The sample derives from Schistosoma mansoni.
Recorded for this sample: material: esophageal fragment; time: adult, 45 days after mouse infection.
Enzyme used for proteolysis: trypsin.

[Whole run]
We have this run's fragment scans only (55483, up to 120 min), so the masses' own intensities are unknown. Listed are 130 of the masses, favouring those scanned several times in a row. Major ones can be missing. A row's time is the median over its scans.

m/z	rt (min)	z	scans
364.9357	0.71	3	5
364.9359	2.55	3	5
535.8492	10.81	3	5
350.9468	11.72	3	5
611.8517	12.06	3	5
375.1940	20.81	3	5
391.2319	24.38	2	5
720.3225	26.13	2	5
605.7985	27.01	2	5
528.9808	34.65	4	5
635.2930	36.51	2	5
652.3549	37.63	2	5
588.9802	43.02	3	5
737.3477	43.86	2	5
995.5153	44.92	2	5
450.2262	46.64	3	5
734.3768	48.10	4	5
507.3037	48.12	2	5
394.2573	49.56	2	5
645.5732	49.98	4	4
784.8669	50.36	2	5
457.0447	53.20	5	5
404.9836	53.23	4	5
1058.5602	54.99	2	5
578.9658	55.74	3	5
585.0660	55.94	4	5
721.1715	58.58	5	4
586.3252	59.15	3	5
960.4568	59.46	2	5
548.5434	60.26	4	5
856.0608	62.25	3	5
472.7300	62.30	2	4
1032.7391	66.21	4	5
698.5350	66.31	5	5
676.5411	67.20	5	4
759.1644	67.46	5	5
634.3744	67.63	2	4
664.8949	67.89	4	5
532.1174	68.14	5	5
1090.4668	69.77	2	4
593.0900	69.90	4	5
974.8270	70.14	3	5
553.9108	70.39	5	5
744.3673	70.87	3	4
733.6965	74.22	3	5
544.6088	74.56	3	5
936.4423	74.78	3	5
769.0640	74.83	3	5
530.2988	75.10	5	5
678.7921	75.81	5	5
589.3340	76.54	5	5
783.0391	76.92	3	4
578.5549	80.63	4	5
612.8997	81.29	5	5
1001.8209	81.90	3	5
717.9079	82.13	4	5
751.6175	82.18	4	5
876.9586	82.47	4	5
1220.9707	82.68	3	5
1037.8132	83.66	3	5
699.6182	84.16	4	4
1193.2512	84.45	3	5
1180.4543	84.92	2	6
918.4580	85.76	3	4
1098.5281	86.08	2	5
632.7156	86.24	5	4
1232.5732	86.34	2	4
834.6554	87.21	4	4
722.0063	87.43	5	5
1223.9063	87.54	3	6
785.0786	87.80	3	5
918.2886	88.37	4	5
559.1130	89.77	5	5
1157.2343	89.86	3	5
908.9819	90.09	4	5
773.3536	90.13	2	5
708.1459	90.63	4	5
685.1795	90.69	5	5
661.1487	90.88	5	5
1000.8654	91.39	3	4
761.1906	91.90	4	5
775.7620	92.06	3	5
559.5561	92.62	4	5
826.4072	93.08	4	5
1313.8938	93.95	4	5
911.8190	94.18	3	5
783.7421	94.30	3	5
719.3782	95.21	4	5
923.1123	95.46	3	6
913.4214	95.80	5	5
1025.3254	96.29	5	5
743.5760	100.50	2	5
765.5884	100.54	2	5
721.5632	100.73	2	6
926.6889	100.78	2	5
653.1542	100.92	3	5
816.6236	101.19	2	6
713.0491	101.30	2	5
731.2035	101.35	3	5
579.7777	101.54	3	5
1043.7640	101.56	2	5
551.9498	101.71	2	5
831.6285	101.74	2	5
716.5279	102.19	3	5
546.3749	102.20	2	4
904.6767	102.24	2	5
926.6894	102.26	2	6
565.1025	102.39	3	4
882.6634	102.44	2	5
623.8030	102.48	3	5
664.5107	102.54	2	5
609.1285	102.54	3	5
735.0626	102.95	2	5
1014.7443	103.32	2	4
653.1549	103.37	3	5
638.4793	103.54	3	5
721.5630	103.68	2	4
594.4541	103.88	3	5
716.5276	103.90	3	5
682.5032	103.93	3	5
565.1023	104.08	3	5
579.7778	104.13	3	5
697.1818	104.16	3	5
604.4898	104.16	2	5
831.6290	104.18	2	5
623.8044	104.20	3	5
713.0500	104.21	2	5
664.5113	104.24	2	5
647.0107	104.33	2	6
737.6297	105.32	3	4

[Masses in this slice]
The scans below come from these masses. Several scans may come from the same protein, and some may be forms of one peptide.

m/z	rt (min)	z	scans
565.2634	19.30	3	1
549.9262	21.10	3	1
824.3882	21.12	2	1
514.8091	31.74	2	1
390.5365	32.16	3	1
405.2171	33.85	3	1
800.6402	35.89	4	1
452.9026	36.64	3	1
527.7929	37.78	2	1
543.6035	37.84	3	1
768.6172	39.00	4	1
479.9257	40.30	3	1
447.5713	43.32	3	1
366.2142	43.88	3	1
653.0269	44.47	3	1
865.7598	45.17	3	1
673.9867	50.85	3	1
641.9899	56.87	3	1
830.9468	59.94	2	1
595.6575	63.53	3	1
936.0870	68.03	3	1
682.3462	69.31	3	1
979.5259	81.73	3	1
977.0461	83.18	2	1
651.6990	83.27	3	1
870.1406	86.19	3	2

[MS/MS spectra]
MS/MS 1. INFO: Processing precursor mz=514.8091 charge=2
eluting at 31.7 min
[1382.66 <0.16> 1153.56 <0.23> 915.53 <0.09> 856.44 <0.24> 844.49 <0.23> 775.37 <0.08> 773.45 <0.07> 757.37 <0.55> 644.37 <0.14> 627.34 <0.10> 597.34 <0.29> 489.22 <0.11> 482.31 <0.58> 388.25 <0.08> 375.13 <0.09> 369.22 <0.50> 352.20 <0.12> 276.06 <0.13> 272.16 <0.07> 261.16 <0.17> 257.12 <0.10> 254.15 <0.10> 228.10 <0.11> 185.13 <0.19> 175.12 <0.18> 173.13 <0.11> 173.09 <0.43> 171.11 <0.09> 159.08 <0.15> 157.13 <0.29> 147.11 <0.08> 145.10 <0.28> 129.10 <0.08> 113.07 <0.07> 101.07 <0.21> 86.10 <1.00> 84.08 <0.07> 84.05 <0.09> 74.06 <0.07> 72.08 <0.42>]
Peak assignments: imm(Q-17) at 84.05 | imm(K-17) at 84.08 | imm(L/I) at 86.10 | imm(Q) at 101.07 | y1-18 at 129.10 | y1 at 147.11 | a2 at 157.13 | b2 at 185.13 | b3-18 at 254.15 | b3 at 272.16 | y3 at 388.25 | y5-17 at 627.34 | y5 at 644.37 | y7 at 844.49 | y8 at 915.53
Assignment: LASIQQIQK, probability 0.99
From: Tyrosine--tRNA ligase (A0A3Q0KLH2)
Looks chimeric with: TAVC(+57.02)DIPPR (2+, m/z 514.76): b2 at 173.09 | y1 at 175.12 | y3 at 369.22 | y4 at 482.31 | y5 at 597.34 | y6 at 757.37 | y7 at 856.44

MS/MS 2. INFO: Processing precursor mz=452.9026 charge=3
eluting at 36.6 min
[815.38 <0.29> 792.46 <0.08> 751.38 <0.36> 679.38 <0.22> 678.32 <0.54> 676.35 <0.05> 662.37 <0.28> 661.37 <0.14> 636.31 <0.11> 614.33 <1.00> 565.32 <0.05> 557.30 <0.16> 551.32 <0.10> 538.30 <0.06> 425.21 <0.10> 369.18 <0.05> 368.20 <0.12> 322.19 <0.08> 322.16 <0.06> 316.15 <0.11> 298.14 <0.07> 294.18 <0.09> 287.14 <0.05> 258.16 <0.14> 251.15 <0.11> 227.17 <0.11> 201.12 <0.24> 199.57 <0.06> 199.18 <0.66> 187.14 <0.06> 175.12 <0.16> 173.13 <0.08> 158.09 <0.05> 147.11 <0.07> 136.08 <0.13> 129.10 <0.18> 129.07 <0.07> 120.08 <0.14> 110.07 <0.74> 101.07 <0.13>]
Peak assignments: imm(H) at 110.07 | y1-17 at 158.09 | internal LS-28 at 173.13 | y1 at 175.12 | a2 at 199.18 | internal LS at 201.12 | b2 at 227.17 | internal LH at 251.15 | y2-64 at 258.16 | internal LSD-18 at 298.14 | internal LSD at 316.15 | y2 at 322.16 | y5-64 at 557.30 | y6-64 at 614.33 | b6-18 at 661.37 | y6 at 678.32 | b6 at 679.38 | y7-64 at 751.38 | y7 at 815.38
Assignment: ILSDLHGGLEM(+15.99)R, probability 0.90
From: Sh3-containing grb2-like protein 1 (Endophilin II) (A0A3Q0KKB5)

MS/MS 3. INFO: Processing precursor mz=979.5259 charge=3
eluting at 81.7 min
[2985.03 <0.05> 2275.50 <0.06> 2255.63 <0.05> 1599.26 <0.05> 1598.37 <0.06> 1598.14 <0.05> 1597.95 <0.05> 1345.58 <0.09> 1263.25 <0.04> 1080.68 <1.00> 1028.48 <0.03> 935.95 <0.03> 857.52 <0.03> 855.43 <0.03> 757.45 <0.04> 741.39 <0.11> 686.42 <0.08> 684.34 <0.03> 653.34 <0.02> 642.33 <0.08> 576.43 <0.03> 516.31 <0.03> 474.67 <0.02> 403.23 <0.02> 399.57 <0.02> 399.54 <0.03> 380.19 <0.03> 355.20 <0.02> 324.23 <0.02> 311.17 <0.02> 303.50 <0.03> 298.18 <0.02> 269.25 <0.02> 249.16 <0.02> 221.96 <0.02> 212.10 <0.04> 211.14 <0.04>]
Peak assignments: none made
Assignment: unidentified
A peptide near this m/z would explain some peaks: HLDYLVNC(+57.02)SNEPNVSIPLLAGLLVER (3+, m/z 979.18): y3 at 403.23 | b5 at 642.33 | y6 at 686.42 | b6 at 741.39 | y7 at 757.45 | b7 at 855.43 | y10 at 1080.68 | b11 at 1345.58

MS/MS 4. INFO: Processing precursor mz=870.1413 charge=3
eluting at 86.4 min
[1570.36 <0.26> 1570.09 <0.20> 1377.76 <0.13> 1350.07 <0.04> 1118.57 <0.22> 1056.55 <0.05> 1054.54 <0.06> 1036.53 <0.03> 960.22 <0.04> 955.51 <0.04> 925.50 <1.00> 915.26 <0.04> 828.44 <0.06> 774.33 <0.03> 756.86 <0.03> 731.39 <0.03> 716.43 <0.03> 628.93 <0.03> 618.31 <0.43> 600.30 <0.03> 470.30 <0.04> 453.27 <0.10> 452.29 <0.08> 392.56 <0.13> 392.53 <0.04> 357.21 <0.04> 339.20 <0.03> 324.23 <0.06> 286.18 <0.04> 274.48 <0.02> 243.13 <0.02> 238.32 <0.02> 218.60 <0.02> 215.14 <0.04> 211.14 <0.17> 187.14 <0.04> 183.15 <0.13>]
Peak assignments: a2 at 187.14 | internal LP at 211.14 | b2 at 215.14 | internal IE at 243.13 | b3 at 286.18 | internal LPL at 324.23 | b4-18 at 339.20 | b4 at 357.21 | b5-18 at 452.29 | internal PLIE at 453.27 | b5 at 470.30 | y6-18 at 600.30 | y6 at 618.31 | y7 at 731.39 | y8 at 828.44 | y9 at 925.50 | b9 at 955.51 | y10-18 at 1036.53 | y10 at 1054.54 | b10 at 1118.57 | y13 at 1377.76
Assignment: TLAALIEENYLPLIEPPLPGSTEK, probability 0.99
From: Tyrosine--tRNA ligase (A0A3Q0KLH2)

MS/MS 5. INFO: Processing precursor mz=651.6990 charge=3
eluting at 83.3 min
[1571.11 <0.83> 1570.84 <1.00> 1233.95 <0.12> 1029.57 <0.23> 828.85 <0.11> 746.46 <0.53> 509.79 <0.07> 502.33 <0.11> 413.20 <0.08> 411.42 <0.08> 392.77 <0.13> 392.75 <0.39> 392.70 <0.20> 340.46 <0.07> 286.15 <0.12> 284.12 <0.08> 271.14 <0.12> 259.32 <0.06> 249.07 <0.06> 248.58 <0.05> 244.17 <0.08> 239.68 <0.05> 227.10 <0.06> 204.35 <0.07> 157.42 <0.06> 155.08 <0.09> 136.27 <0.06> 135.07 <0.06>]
Peak assignments: b2 at 286.15 | y4 at 502.33 | y6 at 746.46 | y9 at 1029.57
Assignment: WVLIPDLSPGEPFIITR, probability 0.90
From: Tyrosine--tRNA ligase (A0A3Q0KLH2)

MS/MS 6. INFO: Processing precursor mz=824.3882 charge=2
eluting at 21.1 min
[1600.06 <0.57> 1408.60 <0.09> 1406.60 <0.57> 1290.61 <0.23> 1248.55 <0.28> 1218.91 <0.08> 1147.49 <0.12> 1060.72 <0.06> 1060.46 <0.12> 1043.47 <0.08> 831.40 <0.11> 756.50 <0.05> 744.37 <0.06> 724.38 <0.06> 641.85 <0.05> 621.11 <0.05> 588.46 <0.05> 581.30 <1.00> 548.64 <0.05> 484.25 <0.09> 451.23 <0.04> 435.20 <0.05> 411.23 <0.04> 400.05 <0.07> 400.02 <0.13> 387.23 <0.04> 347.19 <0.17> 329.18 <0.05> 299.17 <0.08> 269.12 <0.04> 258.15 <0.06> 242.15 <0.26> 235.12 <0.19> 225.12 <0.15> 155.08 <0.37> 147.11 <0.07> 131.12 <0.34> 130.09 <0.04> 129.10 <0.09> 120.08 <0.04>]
Peak assignments: y1-18 at 129.10 | y1-17 at 130.09 | y1 at 147.11 | b2-17 at 225.12 | internal PH at 235.12 | b2 at 242.15 | y2-18 at 258.15 | b3 at 299.17 | y3-18 at 329.18 | y3 at 347.19 | internal PHAE at 435.20 | y4 at 484.25 | y5 at 581.30 | y6 at 744.37 | y7 at 831.40 | y9 at 1060.46 | y10 at 1147.49 | y11 at 1248.55 | y13 at 1406.60
Assignment: IQGTTSNDSYPHAEK, probability 0.99
From: Sh3-containing grb2-like protein 1 (Endophilin II) (A0A3Q0KKB5)

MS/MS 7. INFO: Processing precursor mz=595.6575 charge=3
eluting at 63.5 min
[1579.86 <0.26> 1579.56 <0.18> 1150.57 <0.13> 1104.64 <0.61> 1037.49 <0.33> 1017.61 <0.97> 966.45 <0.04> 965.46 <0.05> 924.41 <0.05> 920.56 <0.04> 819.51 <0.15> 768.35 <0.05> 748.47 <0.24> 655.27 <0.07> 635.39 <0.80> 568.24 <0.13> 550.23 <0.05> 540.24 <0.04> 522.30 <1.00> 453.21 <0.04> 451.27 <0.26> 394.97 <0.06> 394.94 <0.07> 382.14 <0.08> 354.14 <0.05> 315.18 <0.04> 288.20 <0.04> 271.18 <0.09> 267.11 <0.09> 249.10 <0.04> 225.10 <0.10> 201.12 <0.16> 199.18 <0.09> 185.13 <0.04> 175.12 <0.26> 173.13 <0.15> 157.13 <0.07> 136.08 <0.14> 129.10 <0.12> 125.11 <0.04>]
Peak assignments: imm(Y) at 136.08 | internal AL-28 at 157.13 | a2 at 173.13 | y1 at 175.12 | internal AL at 185.13 | b2 at 201.12 | internal HS at 225.10 | internal EH-18 at 249.10 | internal EH at 267.11 | y2-17 at 271.18 | y2 at 288.20 | internal EHS at 354.14 | internal DEH at 382.14 | y3 at 451.27 | y4 at 522.30 | y5 at 635.39 | y6 at 748.47 | b7 at 768.35 | y7 at 819.51 | y8 at 920.56 | b9 at 966.45 | y9 at 1017.61 | b10 at 1037.49 | y10 at 1104.64 | b11 at 1150.57
Assignment: LSVDEHSPTALLAYLR, probability 0.99
From: Putative leucine-rich repeat-containing protein (G4VF95)

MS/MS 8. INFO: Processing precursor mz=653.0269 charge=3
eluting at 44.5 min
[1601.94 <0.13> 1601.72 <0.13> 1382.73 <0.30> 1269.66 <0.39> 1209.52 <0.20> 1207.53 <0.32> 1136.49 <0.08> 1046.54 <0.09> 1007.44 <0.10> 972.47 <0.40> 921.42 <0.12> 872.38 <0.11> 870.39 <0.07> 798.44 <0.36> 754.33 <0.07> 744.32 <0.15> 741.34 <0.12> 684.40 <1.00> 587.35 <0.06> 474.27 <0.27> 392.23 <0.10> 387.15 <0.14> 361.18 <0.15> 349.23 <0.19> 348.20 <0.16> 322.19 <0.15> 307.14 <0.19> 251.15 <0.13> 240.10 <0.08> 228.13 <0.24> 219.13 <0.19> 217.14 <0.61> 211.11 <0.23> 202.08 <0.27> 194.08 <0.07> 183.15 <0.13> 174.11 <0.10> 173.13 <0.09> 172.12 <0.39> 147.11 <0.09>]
Peak assignments: b2-17 at 211.11 | b2 at 228.13 | internal PIH at 348.20 | y3 at 361.18 | y4 at 474.27 | y5 at 587.35 | y6 at 684.40 | y7 at 798.44 | y11 at 1269.66 | y12 at 1382.73
Assignment: VQPIHLTNQQNPILGER, probability 0.99
From: Tyrosine--tRNA ligase (A0A3Q0KLH2)

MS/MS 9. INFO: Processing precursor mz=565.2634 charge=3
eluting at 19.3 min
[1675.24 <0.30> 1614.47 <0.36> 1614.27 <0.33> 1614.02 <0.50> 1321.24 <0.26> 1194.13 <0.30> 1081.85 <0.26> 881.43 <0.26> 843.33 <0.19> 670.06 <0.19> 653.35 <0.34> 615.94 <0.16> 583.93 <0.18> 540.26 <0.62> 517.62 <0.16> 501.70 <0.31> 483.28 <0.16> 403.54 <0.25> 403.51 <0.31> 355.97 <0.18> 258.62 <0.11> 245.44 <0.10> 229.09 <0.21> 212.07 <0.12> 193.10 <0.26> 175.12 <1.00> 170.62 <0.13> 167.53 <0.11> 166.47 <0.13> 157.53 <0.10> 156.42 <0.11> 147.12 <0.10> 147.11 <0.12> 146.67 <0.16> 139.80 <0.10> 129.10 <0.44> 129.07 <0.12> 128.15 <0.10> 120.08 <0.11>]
Peak assignments: b2 at 129.07 | y1 at 175.12 | y4 at 540.26 | y5 at 653.35 | y7 at 881.43
Assignment: GALNNDNNNNLNNHR, probability 0.90
From: RING-type domain-containing protein (A0A3Q0KRC0)

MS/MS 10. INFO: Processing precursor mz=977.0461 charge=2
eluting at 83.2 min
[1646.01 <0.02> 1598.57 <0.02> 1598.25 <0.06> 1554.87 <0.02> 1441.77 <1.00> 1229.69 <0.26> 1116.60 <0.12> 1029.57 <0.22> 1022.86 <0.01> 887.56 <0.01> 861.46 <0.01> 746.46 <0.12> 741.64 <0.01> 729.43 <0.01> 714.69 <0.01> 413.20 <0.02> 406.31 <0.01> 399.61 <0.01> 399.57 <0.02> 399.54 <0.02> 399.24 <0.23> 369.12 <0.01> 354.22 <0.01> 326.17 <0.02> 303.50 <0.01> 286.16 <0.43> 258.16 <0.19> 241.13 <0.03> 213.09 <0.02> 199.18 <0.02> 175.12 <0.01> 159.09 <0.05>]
The same neutral mass as scan 5, at another charge and at about the same time. Shared peaks include scan 5's b2, y6 and y9.
Peak assignments: imm(W) at 159.09 | y1 at 175.12 | internal PD at 213.09 | a2 at 258.16 | b2 at 286.16 | internal IPD at 326.17 | b3 at 399.24 | internal PDLS at 413.20 | y6-17 at 729.43 | y6 at 746.46 | y9 at 1029.57 | y10 at 1116.60 | y11 at 1229.69 | y13 at 1441.77 | y14 at 1554.87
Assignment: WVLIPDLSPGEPFIITR, probability 0.99
From: Tyrosine--tRNA ligase (A0A3Q0KLH2)

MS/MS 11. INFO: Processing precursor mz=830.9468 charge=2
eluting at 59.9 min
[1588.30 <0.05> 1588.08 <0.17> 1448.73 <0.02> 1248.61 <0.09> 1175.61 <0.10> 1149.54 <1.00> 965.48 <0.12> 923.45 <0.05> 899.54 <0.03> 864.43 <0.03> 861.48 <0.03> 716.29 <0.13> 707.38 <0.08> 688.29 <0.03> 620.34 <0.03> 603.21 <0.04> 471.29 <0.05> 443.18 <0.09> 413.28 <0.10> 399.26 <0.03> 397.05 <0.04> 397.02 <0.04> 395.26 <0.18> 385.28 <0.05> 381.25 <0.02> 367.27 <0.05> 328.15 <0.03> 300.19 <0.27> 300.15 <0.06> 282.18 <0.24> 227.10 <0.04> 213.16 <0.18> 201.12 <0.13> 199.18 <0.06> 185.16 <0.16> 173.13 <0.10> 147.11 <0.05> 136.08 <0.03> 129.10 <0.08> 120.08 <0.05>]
Peak assignments: y1-18 at 129.10 | y1 at 147.11 | internal SL-28 at 173.13 | a2 at 185.16 | internal SL at 201.12 | b2 at 213.16 | internal PE at 227.10 | b3-18 at 282.18 | b3 at 300.19 | internal PET at 328.15 | a4 at 385.28 | b4-18 at 395.26 | internal VSLV at 399.26 | b4 at 413.28 | internal PETD at 443.18 | internal PETDC(+57.02) at 603.21 | y6 at 707.38 | internal PETDC(+57.02)L at 716.29 | y8 at 923.45 | y10 at 1149.54 | y11 at 1248.61 | y13 at 1448.73
Assignment: LVSLVPETDC(+57.02)LISSK, probability 0.99
From: Tyrosine--tRNA ligase (A0A3Q0KLH2)

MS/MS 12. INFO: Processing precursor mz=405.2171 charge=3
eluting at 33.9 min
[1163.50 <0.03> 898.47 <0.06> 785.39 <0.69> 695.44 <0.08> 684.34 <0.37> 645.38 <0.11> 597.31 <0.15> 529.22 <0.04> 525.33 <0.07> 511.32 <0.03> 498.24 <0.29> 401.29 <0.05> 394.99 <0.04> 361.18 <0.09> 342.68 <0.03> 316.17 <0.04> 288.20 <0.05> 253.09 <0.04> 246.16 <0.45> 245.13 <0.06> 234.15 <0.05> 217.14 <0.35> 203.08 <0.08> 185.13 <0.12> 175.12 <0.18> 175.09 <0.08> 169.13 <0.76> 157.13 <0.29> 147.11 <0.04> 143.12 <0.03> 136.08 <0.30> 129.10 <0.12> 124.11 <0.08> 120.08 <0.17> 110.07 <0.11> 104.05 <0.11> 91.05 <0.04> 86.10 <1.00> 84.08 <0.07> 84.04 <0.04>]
Peak assignments: imm(L/I) at 86.10 | imm(M) at 104.05 | imm(H) at 110.07 | internal AL-28 at 157.13 | internal MA-28 at 175.09 | y1 at 175.12 | internal AL at 185.13 | internal MA at 203.08 | a2 at 217.14 | b2 at 245.13 | y2 at 246.16 | internal HD at 253.09 | b3 at 316.17 | y6^2 at 342.68 | y3 at 361.18 | y4 at 498.24 | y5 at 597.31 | y6 at 684.34 | y7 at 785.39 | y8 at 898.47
Assignment: LMALTSVHDAR, probability 0.99
From: Tyrosine--tRNA ligase (A0A3Q0KLH2)

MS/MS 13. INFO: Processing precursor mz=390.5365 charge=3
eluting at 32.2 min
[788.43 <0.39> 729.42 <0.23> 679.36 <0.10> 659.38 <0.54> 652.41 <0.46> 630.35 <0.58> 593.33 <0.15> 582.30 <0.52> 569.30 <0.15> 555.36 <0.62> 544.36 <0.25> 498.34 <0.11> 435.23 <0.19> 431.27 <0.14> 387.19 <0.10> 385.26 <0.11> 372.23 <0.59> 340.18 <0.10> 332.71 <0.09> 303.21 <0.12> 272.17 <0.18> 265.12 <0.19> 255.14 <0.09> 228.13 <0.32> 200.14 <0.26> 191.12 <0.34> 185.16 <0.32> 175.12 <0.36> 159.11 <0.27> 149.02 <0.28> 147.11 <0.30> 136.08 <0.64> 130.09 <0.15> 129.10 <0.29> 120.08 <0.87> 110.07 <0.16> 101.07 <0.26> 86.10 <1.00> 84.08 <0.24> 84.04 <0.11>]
Peak assignments: imm(E-18) at 84.04 | imm(K-17) at 84.08 | imm(L/I) at 86.10 | imm(Q) at 101.07 | imm(F) at 120.08 | imm(Y) at 136.08 | y1 at 175.12 | a2 at 191.12 | y2 at 303.21 | y3 at 431.27 | y4 at 544.36 | y5 at 659.38 | y6 at 788.43
Assignment: AFYEDIQKR, probability 0.99
From: Sh3-containing grb2-like protein 1 (Endophilin II) (A0A3Q0KKB5)

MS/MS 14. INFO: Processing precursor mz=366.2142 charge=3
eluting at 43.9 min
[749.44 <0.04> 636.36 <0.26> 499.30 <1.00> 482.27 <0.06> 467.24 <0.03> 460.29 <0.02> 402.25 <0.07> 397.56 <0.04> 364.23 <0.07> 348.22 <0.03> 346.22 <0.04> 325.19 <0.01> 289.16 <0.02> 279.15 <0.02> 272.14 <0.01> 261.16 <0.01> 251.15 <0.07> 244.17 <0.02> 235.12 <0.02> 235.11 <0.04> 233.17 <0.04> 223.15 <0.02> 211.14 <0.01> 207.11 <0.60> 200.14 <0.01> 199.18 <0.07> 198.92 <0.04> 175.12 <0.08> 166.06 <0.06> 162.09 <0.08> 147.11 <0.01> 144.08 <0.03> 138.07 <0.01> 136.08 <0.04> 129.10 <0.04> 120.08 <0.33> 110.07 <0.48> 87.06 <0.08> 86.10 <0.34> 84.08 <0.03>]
Peak assignments: imm(L/I) at 86.10 | imm(N) at 87.06 | imm(H) at 110.07 | imm(F) at 120.08 | y1 at 175.12 | a2 at 207.11 | internal PL at 211.14 | internal IH-28 at 223.15 | internal FL-28 at 233.17 | b2 at 235.11 | internal HP at 235.12 | internal IH at 251.15 | internal FL at 261.16 | y2-17 at 272.14 | y2 at 289.16 | internal PLN at 325.19 | internal LIH at 364.23 | y3 at 402.25 | y4-17 at 482.27 | y4 at 499.30 | y5 at 636.36 | y6 at 749.44
Assignment: SFLIHPLNR, probability 0.99
From: Putative leucine-rich repeat-containing protein (G4VF95)

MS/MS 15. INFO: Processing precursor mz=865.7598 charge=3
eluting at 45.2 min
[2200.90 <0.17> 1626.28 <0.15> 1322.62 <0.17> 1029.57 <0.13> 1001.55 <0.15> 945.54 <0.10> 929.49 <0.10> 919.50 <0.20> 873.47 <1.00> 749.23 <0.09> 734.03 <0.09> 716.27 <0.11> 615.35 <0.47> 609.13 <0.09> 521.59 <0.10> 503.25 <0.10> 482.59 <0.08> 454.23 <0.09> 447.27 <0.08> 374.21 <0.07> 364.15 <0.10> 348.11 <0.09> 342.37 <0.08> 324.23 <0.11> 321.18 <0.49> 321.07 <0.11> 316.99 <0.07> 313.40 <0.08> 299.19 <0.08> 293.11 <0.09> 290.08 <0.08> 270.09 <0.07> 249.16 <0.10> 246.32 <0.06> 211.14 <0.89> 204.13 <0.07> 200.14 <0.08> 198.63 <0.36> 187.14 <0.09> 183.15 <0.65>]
Peak assignments: b2 at 211.14 | internal YE at 293.11 | internal C(+57.02)C(+57.02) at 321.07 | y3 at 321.18 | b3 at 324.23 | internal YEA at 364.15 | internal PIY at 374.21 | internal PLNE at 454.23 | internal PIYE at 503.25 | y8 at 873.47
Assignment: IPIYEASSQNGIC(+57.02)C(+57.02)KPLNEVSSK at M+1, probability 0.55
From: NudC domain-containing protein 1 (A0A3Q0KD39), if the peptide is right

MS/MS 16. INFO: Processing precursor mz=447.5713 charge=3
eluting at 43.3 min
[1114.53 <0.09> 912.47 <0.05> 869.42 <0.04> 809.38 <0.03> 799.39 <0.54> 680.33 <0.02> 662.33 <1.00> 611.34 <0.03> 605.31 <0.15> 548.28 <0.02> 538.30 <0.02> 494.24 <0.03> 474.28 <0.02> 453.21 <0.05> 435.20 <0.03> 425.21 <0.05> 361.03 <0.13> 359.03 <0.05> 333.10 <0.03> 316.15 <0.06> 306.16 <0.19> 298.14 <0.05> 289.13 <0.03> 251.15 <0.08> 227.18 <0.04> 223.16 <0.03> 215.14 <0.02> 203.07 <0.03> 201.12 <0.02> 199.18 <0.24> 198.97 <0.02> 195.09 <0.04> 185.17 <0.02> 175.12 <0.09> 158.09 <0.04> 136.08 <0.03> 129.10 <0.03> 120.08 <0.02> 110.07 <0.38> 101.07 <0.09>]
Compared with scan 2, the neutral mass is about 15.99 Da lighter. Recurring here: that scan's b2 and y1. Moved by the same mass: scan 2's y2 to 306.16, y6 to 662.33, y7 to 799.39.
Peak assignments: imm(H) at 110.07 | y1-17 at 158.09 | y1 at 175.12 | internal HG at 195.09 | a2 at 199.18 | internal LS at 201.12 | internal SD at 203.07 | internal LH-28 at 223.16 | b2 at 227.18 | internal LH at 251.15 | y2-17 at 289.13 | internal LSD-18 at 298.14 | y2 at 306.16 | internal LSD at 316.15 | y3 at 435.20 | internal SDLH at 453.21 | y4 at 548.28 | y5 at 605.31 | y6 at 662.33 | y7 at 799.39 | y8 at 912.47 | y10 at 1114.53
Assignment: ILSDLHGGLEMR, probability 0.99
From: Sh3-containing grb2-like protein 1 (Endophilin II) (A0A3Q0KKB5)

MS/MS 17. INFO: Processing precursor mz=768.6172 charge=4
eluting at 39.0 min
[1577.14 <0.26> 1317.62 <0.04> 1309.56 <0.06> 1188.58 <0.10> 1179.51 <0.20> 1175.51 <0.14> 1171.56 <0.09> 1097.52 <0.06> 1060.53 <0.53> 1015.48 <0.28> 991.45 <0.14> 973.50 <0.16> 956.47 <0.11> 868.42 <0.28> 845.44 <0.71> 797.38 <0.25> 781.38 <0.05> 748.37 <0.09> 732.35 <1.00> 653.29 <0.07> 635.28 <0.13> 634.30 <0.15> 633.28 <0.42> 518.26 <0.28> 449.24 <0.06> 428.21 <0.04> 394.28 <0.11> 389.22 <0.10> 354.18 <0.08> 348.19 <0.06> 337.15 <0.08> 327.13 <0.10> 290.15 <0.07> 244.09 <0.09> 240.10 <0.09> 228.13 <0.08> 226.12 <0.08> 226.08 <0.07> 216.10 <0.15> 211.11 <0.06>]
Peak assignments: a2 at 216.10 | b2-18 at 226.08 | b4-18^2 at 226.12 | b2 at 244.09 | y2 at 290.15 | b3-18 at 354.18 | y3 at 389.22 | internal KPSD at 428.21 | y4 at 518.26 | y5 at 633.28 | b6-18 at 653.29 | y6 at 732.35 | b7-18 at 781.38 | y7 at 845.44 | y8-17 at 956.47 | y8 at 973.50 | y9 at 1060.53 | y10-17 at 1171.56 | y10 at 1188.58
Assignment: ENKPSDKPNTEEVNTAEQSQLVDEVDR, probability 0.90
From: Putative leucine-rich repeat-containing protein (G4VF95)

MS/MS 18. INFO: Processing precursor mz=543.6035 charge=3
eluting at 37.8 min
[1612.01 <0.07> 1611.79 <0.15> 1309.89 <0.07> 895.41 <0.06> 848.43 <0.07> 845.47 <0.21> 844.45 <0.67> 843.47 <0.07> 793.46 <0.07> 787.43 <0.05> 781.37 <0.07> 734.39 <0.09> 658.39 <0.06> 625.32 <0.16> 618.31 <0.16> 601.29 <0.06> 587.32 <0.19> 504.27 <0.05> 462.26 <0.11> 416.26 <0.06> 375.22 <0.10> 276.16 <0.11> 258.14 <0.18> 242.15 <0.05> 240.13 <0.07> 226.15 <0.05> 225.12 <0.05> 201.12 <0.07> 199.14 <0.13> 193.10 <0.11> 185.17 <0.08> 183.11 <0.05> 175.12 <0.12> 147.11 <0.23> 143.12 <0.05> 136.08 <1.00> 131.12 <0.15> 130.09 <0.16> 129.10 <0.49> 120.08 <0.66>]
Peak assignments: imm(F) at 120.08 | y1-18 at 129.10 | y1-17 at 130.09 | imm(Y) at 136.08 | y1 at 147.11 | internal PK at 226.15 | y2-18 at 258.14 | y2 at 276.16 | y3 at 375.22 | y4 at 504.27 | b5 at 587.32 | y5-17 at 601.29 | y5 at 618.31 | b6 at 734.39 | y6 at 781.37 | b7 at 848.43 | y7 at 895.41
Assignment: TPKPYFNYNEVEK, probability 0.99
From: Tyrosine--tRNA ligase (A0A3Q0KLH2)

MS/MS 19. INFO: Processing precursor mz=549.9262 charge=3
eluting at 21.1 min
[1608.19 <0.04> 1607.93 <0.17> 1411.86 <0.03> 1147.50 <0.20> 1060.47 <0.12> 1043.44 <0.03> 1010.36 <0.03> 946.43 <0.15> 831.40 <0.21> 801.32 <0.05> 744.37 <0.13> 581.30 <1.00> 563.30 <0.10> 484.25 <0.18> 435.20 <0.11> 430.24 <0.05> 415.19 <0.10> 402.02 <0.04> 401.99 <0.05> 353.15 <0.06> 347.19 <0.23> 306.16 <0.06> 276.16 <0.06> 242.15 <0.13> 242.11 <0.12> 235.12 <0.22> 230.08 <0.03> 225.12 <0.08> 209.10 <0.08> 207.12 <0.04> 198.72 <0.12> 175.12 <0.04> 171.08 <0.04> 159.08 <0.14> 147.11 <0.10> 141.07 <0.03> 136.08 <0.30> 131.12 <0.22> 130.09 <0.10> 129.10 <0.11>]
The same neutral mass as scan 6, at another charge and at about the same time. The peaks in common include scan 6's y1, y3, y4, y5, y6, y7, y9 and y10.
Peak assignments: y1-18 at 129.10 | y1-17 at 130.09 | imm(Y) at 136.08 | internal GT-18 at 141.07 | y1 at 147.11 | internal GT at 159.08 | internal PH-28 at 207.12 | internal HA at 209.10 | b2-17 at 225.12 | internal ND at 230.08 | internal PH at 235.12 | b2 at 242.15 | y2 at 276.16 | internal PHA at 306.16 | y3 at 347.19 | internal PHAE at 435.20 | y4 at 484.25 | y5-18 at 563.30 | y5 at 581.30 | y6 at 744.37 | y7 at 831.40 | y8 at 946.43 | y9-17 at 1043.44 | y9 at 1060.47 | y10 at 1147.50
Assignment: IQGTTSNDSYPHAEK, probability 0.99
From: Sh3-containing grb2-like protein 1 (Endophilin II) (A0A3Q0KKB5)

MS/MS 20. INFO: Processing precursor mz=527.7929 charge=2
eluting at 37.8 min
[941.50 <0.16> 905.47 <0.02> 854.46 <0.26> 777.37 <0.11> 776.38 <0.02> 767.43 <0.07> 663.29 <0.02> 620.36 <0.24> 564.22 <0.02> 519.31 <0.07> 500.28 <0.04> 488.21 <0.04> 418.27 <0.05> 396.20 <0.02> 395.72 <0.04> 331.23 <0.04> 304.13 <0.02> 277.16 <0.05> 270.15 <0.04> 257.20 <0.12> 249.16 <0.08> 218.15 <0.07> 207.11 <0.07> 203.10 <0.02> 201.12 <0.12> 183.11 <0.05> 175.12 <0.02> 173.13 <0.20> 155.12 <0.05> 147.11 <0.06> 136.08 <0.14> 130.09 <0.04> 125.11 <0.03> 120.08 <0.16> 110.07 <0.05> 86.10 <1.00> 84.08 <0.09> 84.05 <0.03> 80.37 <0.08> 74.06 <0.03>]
Peak assignments: imm(T) at 74.06 | imm(K-17) at 84.08 | imm(L/I) at 86.10 | imm(F) at 120.08 | y1-17 at 130.09 | y1 at 147.11 | a2 at 173.13 | b2-18 at 183.11 | b2 at 201.12 | internal TT at 203.10 | y2 at 218.15 | b3-18 at 270.15 | y3 at 331.23 | y4 at 418.27 | y5 at 519.31 | y6 at 620.36 | y7 at 767.43 | y8 at 854.46 | y9 at 941.50
Assignment: LSSFTTSIAK, probability 0.99
From: MICOS complex subunit (A0A3Q0KQA6)

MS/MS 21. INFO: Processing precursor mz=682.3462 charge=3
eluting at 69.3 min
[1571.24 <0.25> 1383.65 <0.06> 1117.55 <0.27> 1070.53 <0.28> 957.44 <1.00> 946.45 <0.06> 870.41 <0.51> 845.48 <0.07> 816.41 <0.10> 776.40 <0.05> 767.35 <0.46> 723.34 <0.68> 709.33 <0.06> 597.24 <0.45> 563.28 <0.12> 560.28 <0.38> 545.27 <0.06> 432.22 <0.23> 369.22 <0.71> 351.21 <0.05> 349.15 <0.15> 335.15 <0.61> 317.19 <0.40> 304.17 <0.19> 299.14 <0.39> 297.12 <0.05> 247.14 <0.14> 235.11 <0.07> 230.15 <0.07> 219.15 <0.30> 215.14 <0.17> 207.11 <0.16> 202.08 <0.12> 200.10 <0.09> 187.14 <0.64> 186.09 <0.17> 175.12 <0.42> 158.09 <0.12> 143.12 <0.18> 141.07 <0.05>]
Peak assignments: y1-17 at 158.09 | y1 at 175.12 | internal NA at 186.09 | a2 at 187.14 | internal AQ at 200.10 | internal SN at 202.08 | internal SF-28 at 207.11 | b2 at 215.14 | internal FV-28 at 219.15 | internal SF at 235.11 | internal FV at 247.14 | y3 at 317.19 | internal SNF at 349.15 | y4 at 432.22 | b5-18 at 545.27 | y5 at 560.28 | b5 at 563.28 | y6 at 723.34 | b7 at 776.40 | y7 at 870.41 | y8 at 957.44 | y9 at 1070.53 | y12 at 1383.65
Assignment: TLSNFVNAQLSFYQDAAR, probability 0.90
From: Sh3-containing grb2-like protein 1 (Endophilin II) (A0A3Q0KKB5)

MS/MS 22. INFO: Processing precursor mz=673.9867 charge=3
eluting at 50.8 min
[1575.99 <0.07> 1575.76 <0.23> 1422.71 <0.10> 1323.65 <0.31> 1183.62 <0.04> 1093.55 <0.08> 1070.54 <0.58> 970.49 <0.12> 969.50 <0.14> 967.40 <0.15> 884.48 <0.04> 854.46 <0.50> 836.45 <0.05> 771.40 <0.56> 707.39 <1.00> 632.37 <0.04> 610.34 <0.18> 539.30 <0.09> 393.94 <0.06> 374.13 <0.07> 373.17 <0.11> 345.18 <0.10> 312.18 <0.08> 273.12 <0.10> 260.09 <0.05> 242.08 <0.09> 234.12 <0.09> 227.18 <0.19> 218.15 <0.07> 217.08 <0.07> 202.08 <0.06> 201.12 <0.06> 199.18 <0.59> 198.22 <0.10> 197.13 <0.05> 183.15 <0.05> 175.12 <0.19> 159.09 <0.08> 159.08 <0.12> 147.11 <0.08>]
Peak assignments: b2 at 159.08 | y1 at 175.12 | internal SL at 201.12 | internal NS at 202.08 | internal SE at 217.08 | b3 at 273.12 | y2 at 312.18 | y4 at 539.30 | y5 at 610.34 | y6 at 707.39 | y7 at 854.46 | y8 at 969.50 | y9 at 1070.54 | y10 at 1183.62
Assignment: SANFSENSLTDFPANIHR, probability 0.99
From: Putative leucine-rich repeat-containing protein (G4VF95)
Looks chimeric with: LIDSGIVTEQEFKDEVAK (3+, m/z 674.35): y1 at 147.11 | y2 at 218.15 | b2 at 227.18 | y7 at 836.45 | y9 at 1093.55 | y11 at 1323.65 | y12 at 1422.71

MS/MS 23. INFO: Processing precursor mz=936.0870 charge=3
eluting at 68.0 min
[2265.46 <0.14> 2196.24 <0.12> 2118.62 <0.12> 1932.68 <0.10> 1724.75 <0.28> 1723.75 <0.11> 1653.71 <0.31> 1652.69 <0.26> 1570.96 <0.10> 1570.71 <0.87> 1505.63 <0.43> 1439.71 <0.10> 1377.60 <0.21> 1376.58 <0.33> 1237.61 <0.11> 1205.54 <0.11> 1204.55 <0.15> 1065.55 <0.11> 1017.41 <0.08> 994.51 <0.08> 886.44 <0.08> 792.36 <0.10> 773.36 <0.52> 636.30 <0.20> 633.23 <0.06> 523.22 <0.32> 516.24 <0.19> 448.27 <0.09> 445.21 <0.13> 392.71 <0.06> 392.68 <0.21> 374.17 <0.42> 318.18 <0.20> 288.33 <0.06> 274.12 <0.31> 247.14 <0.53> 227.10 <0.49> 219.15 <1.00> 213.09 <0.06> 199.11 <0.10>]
Peak assignments: internal PE-28 at 199.11 | a2 at 219.15 | internal PE at 227.10 | b2 at 247.14 | internal IC(+57.02) at 274.12 | b3 at 318.18 | internal FPE at 374.17 | internal PEFA at 445.21 | internal PEFAA at 516.24 | y4 at 523.22 | y5 at 636.30 | y6 at 773.36 | y7 at 886.44 | y10 at 1204.55 | y12 at 1376.58 | y13 at 1505.63 | y14 at 1652.69 | y15 at 1723.75
Assignment: FVASSFPEFAAFEGDC(+57.02)SALHIC(+57.02)SEK, probability 0.90
From: NudC domain-containing protein 1 (A0A3Q0KD39)

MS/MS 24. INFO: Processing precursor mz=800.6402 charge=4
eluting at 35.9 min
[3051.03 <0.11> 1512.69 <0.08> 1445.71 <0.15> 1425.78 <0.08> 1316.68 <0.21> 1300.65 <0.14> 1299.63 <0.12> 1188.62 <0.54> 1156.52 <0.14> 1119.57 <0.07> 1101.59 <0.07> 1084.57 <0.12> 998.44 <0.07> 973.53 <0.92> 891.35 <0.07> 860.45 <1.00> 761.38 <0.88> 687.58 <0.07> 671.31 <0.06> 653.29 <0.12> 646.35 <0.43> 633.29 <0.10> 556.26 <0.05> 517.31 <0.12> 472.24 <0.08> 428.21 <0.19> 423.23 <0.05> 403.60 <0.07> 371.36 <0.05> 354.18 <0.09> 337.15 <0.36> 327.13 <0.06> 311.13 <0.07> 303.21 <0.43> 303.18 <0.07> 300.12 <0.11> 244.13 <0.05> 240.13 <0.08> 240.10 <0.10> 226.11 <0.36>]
Relative to scan 17, the neutral mass is about 128.09 Da heavier. Shifted by that mass: scan 17's y3 to 517.31 (y4 here), y4 to 646.35 (y5 here), y5 to 761.38 (y6 here), y6 to 860.45 (y7 here), y7 to 973.53 (y8 here).
Peak assignments: internal DK at 244.13 | internal PSD at 300.12 | y2 at 303.21 | b3-18 at 354.18 | internal KPSD at 428.21 | y4 at 517.31 | b5 at 556.26 | y5 at 646.35 | b6-18 at 653.29 | b6 at 671.31 | y6 at 761.38 | y7 at 860.45 | y8 at 973.53 | y9-17 at 1084.57 | y9 at 1101.59 | y10 at 1188.62 | y11 at 1316.68 | y12 at 1445.71
Assignment: ENKPSDKPNTEEVNTAEQSQLVDEVDRK, probability 0.90
From: Putative leucine-rich repeat-containing protein (G4VF95)

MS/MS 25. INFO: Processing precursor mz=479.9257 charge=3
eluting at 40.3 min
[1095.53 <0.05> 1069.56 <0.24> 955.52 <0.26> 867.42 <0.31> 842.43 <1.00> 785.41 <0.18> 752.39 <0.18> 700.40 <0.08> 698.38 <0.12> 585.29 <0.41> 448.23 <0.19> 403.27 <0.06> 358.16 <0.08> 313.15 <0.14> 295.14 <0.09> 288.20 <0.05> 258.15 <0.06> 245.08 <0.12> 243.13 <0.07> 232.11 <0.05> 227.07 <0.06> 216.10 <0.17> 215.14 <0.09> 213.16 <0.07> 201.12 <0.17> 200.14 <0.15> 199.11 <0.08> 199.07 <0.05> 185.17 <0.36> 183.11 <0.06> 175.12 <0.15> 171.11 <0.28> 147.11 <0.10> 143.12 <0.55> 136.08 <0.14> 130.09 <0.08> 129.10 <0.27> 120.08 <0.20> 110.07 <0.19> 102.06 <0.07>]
Peak assignments: imm(H) at 110.07 | a2 at 143.12 | b2 at 171.11 | y1 at 175.12 | internal SL-18 at 183.11 | internal PT at 199.11 | internal SL at 201.12 | internal TN at 216.10 | internal LGS at 258.15 | y2 at 288.20 | internal PTN-18 at 295.14 | internal PTN at 313.15 | y3 at 448.23 | y4 at 585.29 | y5 at 698.38 | y6 at 785.41 | y7 at 842.43 | y8 at 955.52 | y9 at 1069.56
Assignment: AVPTNLGSLHC(+57.02)LR, probability 0.99
From: Putative leucine-rich repeat-containing protein (G4VF95)
Looks chimeric with: VLEDIDSFDKQK (3+, m/z 479.58): y1 at 147.11 | b2 at 213.16 | y3 at 403.27 | y6 at 752.39 | y7 at 867.42 | y9 at 1095.53

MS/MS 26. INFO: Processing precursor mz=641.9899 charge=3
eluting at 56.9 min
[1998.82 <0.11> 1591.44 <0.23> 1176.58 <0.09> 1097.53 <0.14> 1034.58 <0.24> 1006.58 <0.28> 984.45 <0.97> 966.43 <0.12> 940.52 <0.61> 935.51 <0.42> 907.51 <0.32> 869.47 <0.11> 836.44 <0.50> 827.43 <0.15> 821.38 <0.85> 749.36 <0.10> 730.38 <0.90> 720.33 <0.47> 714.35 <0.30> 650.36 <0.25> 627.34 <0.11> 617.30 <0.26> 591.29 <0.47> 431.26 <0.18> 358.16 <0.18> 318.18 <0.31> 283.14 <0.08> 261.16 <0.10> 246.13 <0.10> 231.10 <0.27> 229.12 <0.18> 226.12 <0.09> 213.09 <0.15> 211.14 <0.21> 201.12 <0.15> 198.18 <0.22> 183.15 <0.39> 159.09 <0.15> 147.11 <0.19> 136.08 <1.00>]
Peak assignments: imm(Y) at 136.08 | y1 at 147.11 | internal LP-28 at 183.15 | internal LD-28 at 201.12 | internal LP at 211.14 | internal TE-18 at 213.09 | internal LD at 229.12 | internal TE at 231.10 | y2 at 261.16 | y3 at 318.18 | internal LDE at 358.16 | y4 at 431.26 | y5 at 591.29 | b5 at 617.30 | y6 at 720.33 | b6 at 730.38 | y7 at 821.38 | b7 at 827.43 | b8 at 940.52 | y8-18 at 966.43 | y8 at 984.45 | y9 at 1097.53 | y10-18 at 1176.58
Assignment: MKLDELPIYTEC(+57.02)IGNK, probability 0.99
From: MICOS complex subunit (A0A3Q0KQA6)

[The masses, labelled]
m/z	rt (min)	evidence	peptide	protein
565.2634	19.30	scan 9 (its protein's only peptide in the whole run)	GALNNDNNNNLNNHR	RING-type domain-containing protein (A0A3Q0KRC0) (rests on one peptide)
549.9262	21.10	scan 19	IQGTTSNDSYPHAEK	Sh3-containing grb2-like protein 1 (Endophilin II) (A0A3Q0KKB5)
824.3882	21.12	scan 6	IQGTTSNDSYPHAEK	Sh3-containing grb2-like protein 1 (Endophilin II) (A0A3Q0KKB5)
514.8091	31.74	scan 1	LASIQQIQK	Tyrosine--tRNA ligase (A0A3Q0KLH2)
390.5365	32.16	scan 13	AFYEDIQKR	Sh3-containing grb2-like protein 1 (Endophilin II) (A0A3Q0KKB5)
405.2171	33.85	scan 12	LMALTSVHDAR	Tyrosine--tRNA ligase (A0A3Q0KLH2)
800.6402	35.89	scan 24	ENKPSDKPNTEEVNTAEQSQLVDEVDRK	Putative leucine-rich repeat-containing protein (G4VF95)
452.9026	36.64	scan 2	ILSDLHGGLEM(+15.99)R	Sh3-containing grb2-like protein 1 (Endophilin II) (A0A3Q0KKB5)
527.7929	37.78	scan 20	LSSFTTSIAK	MICOS complex subunit (A0A3Q0KQA6)
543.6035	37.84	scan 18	TPKPYFNYNEVEK	Tyrosine--tRNA ligase (A0A3Q0KLH2)
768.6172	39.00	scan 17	ENKPSDKPNTEEVNTAEQSQLVDEVDR	Putative leucine-rich repeat-containing protein (G4VF95)
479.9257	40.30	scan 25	AVPTNLGSLHC(+57.02)LR	Putative leucine-rich repeat-containing protein (G4VF95)
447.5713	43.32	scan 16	ILSDLHGGLEMR	Sh3-containing grb2-like protein 1 (Endophilin II) (A0A3Q0KKB5)
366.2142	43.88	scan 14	SFLIHPLNR	Putative leucine-rich repeat-containing protein (G4VF95)
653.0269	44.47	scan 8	VQPIHLTNQQNPILGER	Tyrosine--tRNA ligase (A0A3Q0KLH2)
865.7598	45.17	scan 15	IPIYEASSQNGIC(+57.02)C(+57.02)KPLNEVSSK at M+1 (uncertain)	NudC domain-containing protein 1 (A0A3Q0KD39), if the peptide is right
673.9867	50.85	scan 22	SANFSENSLTDFPANIHR	Putative leucine-rich repeat-containing protein (G4VF95)
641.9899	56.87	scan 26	MKLDELPIYTEC(+57.02)IGNK	MICOS complex subunit (A0A3Q0KQA6)
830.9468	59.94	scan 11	LVSLVPETDC(+57.02)LISSK	Tyrosine--tRNA ligase (A0A3Q0KLH2)
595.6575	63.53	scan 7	LSVDEHSPTALLAYLR	Putative leucine-rich repeat-containing protein (G4VF95)
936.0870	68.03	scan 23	FVASSFPEFAAFEGDC(+57.02)SALHIC(+57.02)SEK	NudC domain-containing protein 1 (A0A3Q0KD39)
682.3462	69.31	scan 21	TLSNFVNAQLSFYQDAAR	Sh3-containing grb2-like protein 1 (Endophilin II) (A0A3Q0KKB5)
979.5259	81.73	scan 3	no label	-
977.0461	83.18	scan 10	WVLIPDLSPGEPFIITR	Tyrosine--tRNA ligase (A0A3Q0KLH2)
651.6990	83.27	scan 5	WVLIPDLSPGEPFIITR	Tyrosine--tRNA ligase (A0A3Q0KLH2)
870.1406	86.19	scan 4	TLAALIEENYLPLIEPPLPGSTEK	Tyrosine--tRNA ligase (A0A3Q0KLH2)

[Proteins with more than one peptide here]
- Scans 1, 4, 5, 8, 10, 11, 12 and 18: 7 peptides of Tyrosine--tRNA ligase (A0A3Q0KLH2). These scans cover residues 133-143, 282-294, 510-524, 579-587, 649-672, 703-719 and 962-978 of its 1056 residues.
- Scans 2, 6, 13, 16, 19 and 21: 4 peptides of Sh3-containing grb2-like protein 1 (Endophilin II) (A0A3Q0KKB5). These scans cover residues 45-53, 77-91 and 217-246 of its 353 residues.
- Scans 7, 14, 17, 22, 24 and 25: 6 peptides of Putative leucine-rich repeat-containing protein (G4VF95). These scans cover residues 80-92, 184-201, 223-238, 372-380 and 499-526 of its 574 residues.
- Scans 20 and 26: 2 peptides of MICOS complex subunit (A0A3Q0KQA6). These scans cover residues 1-16 and 61-70 of its 148 residues.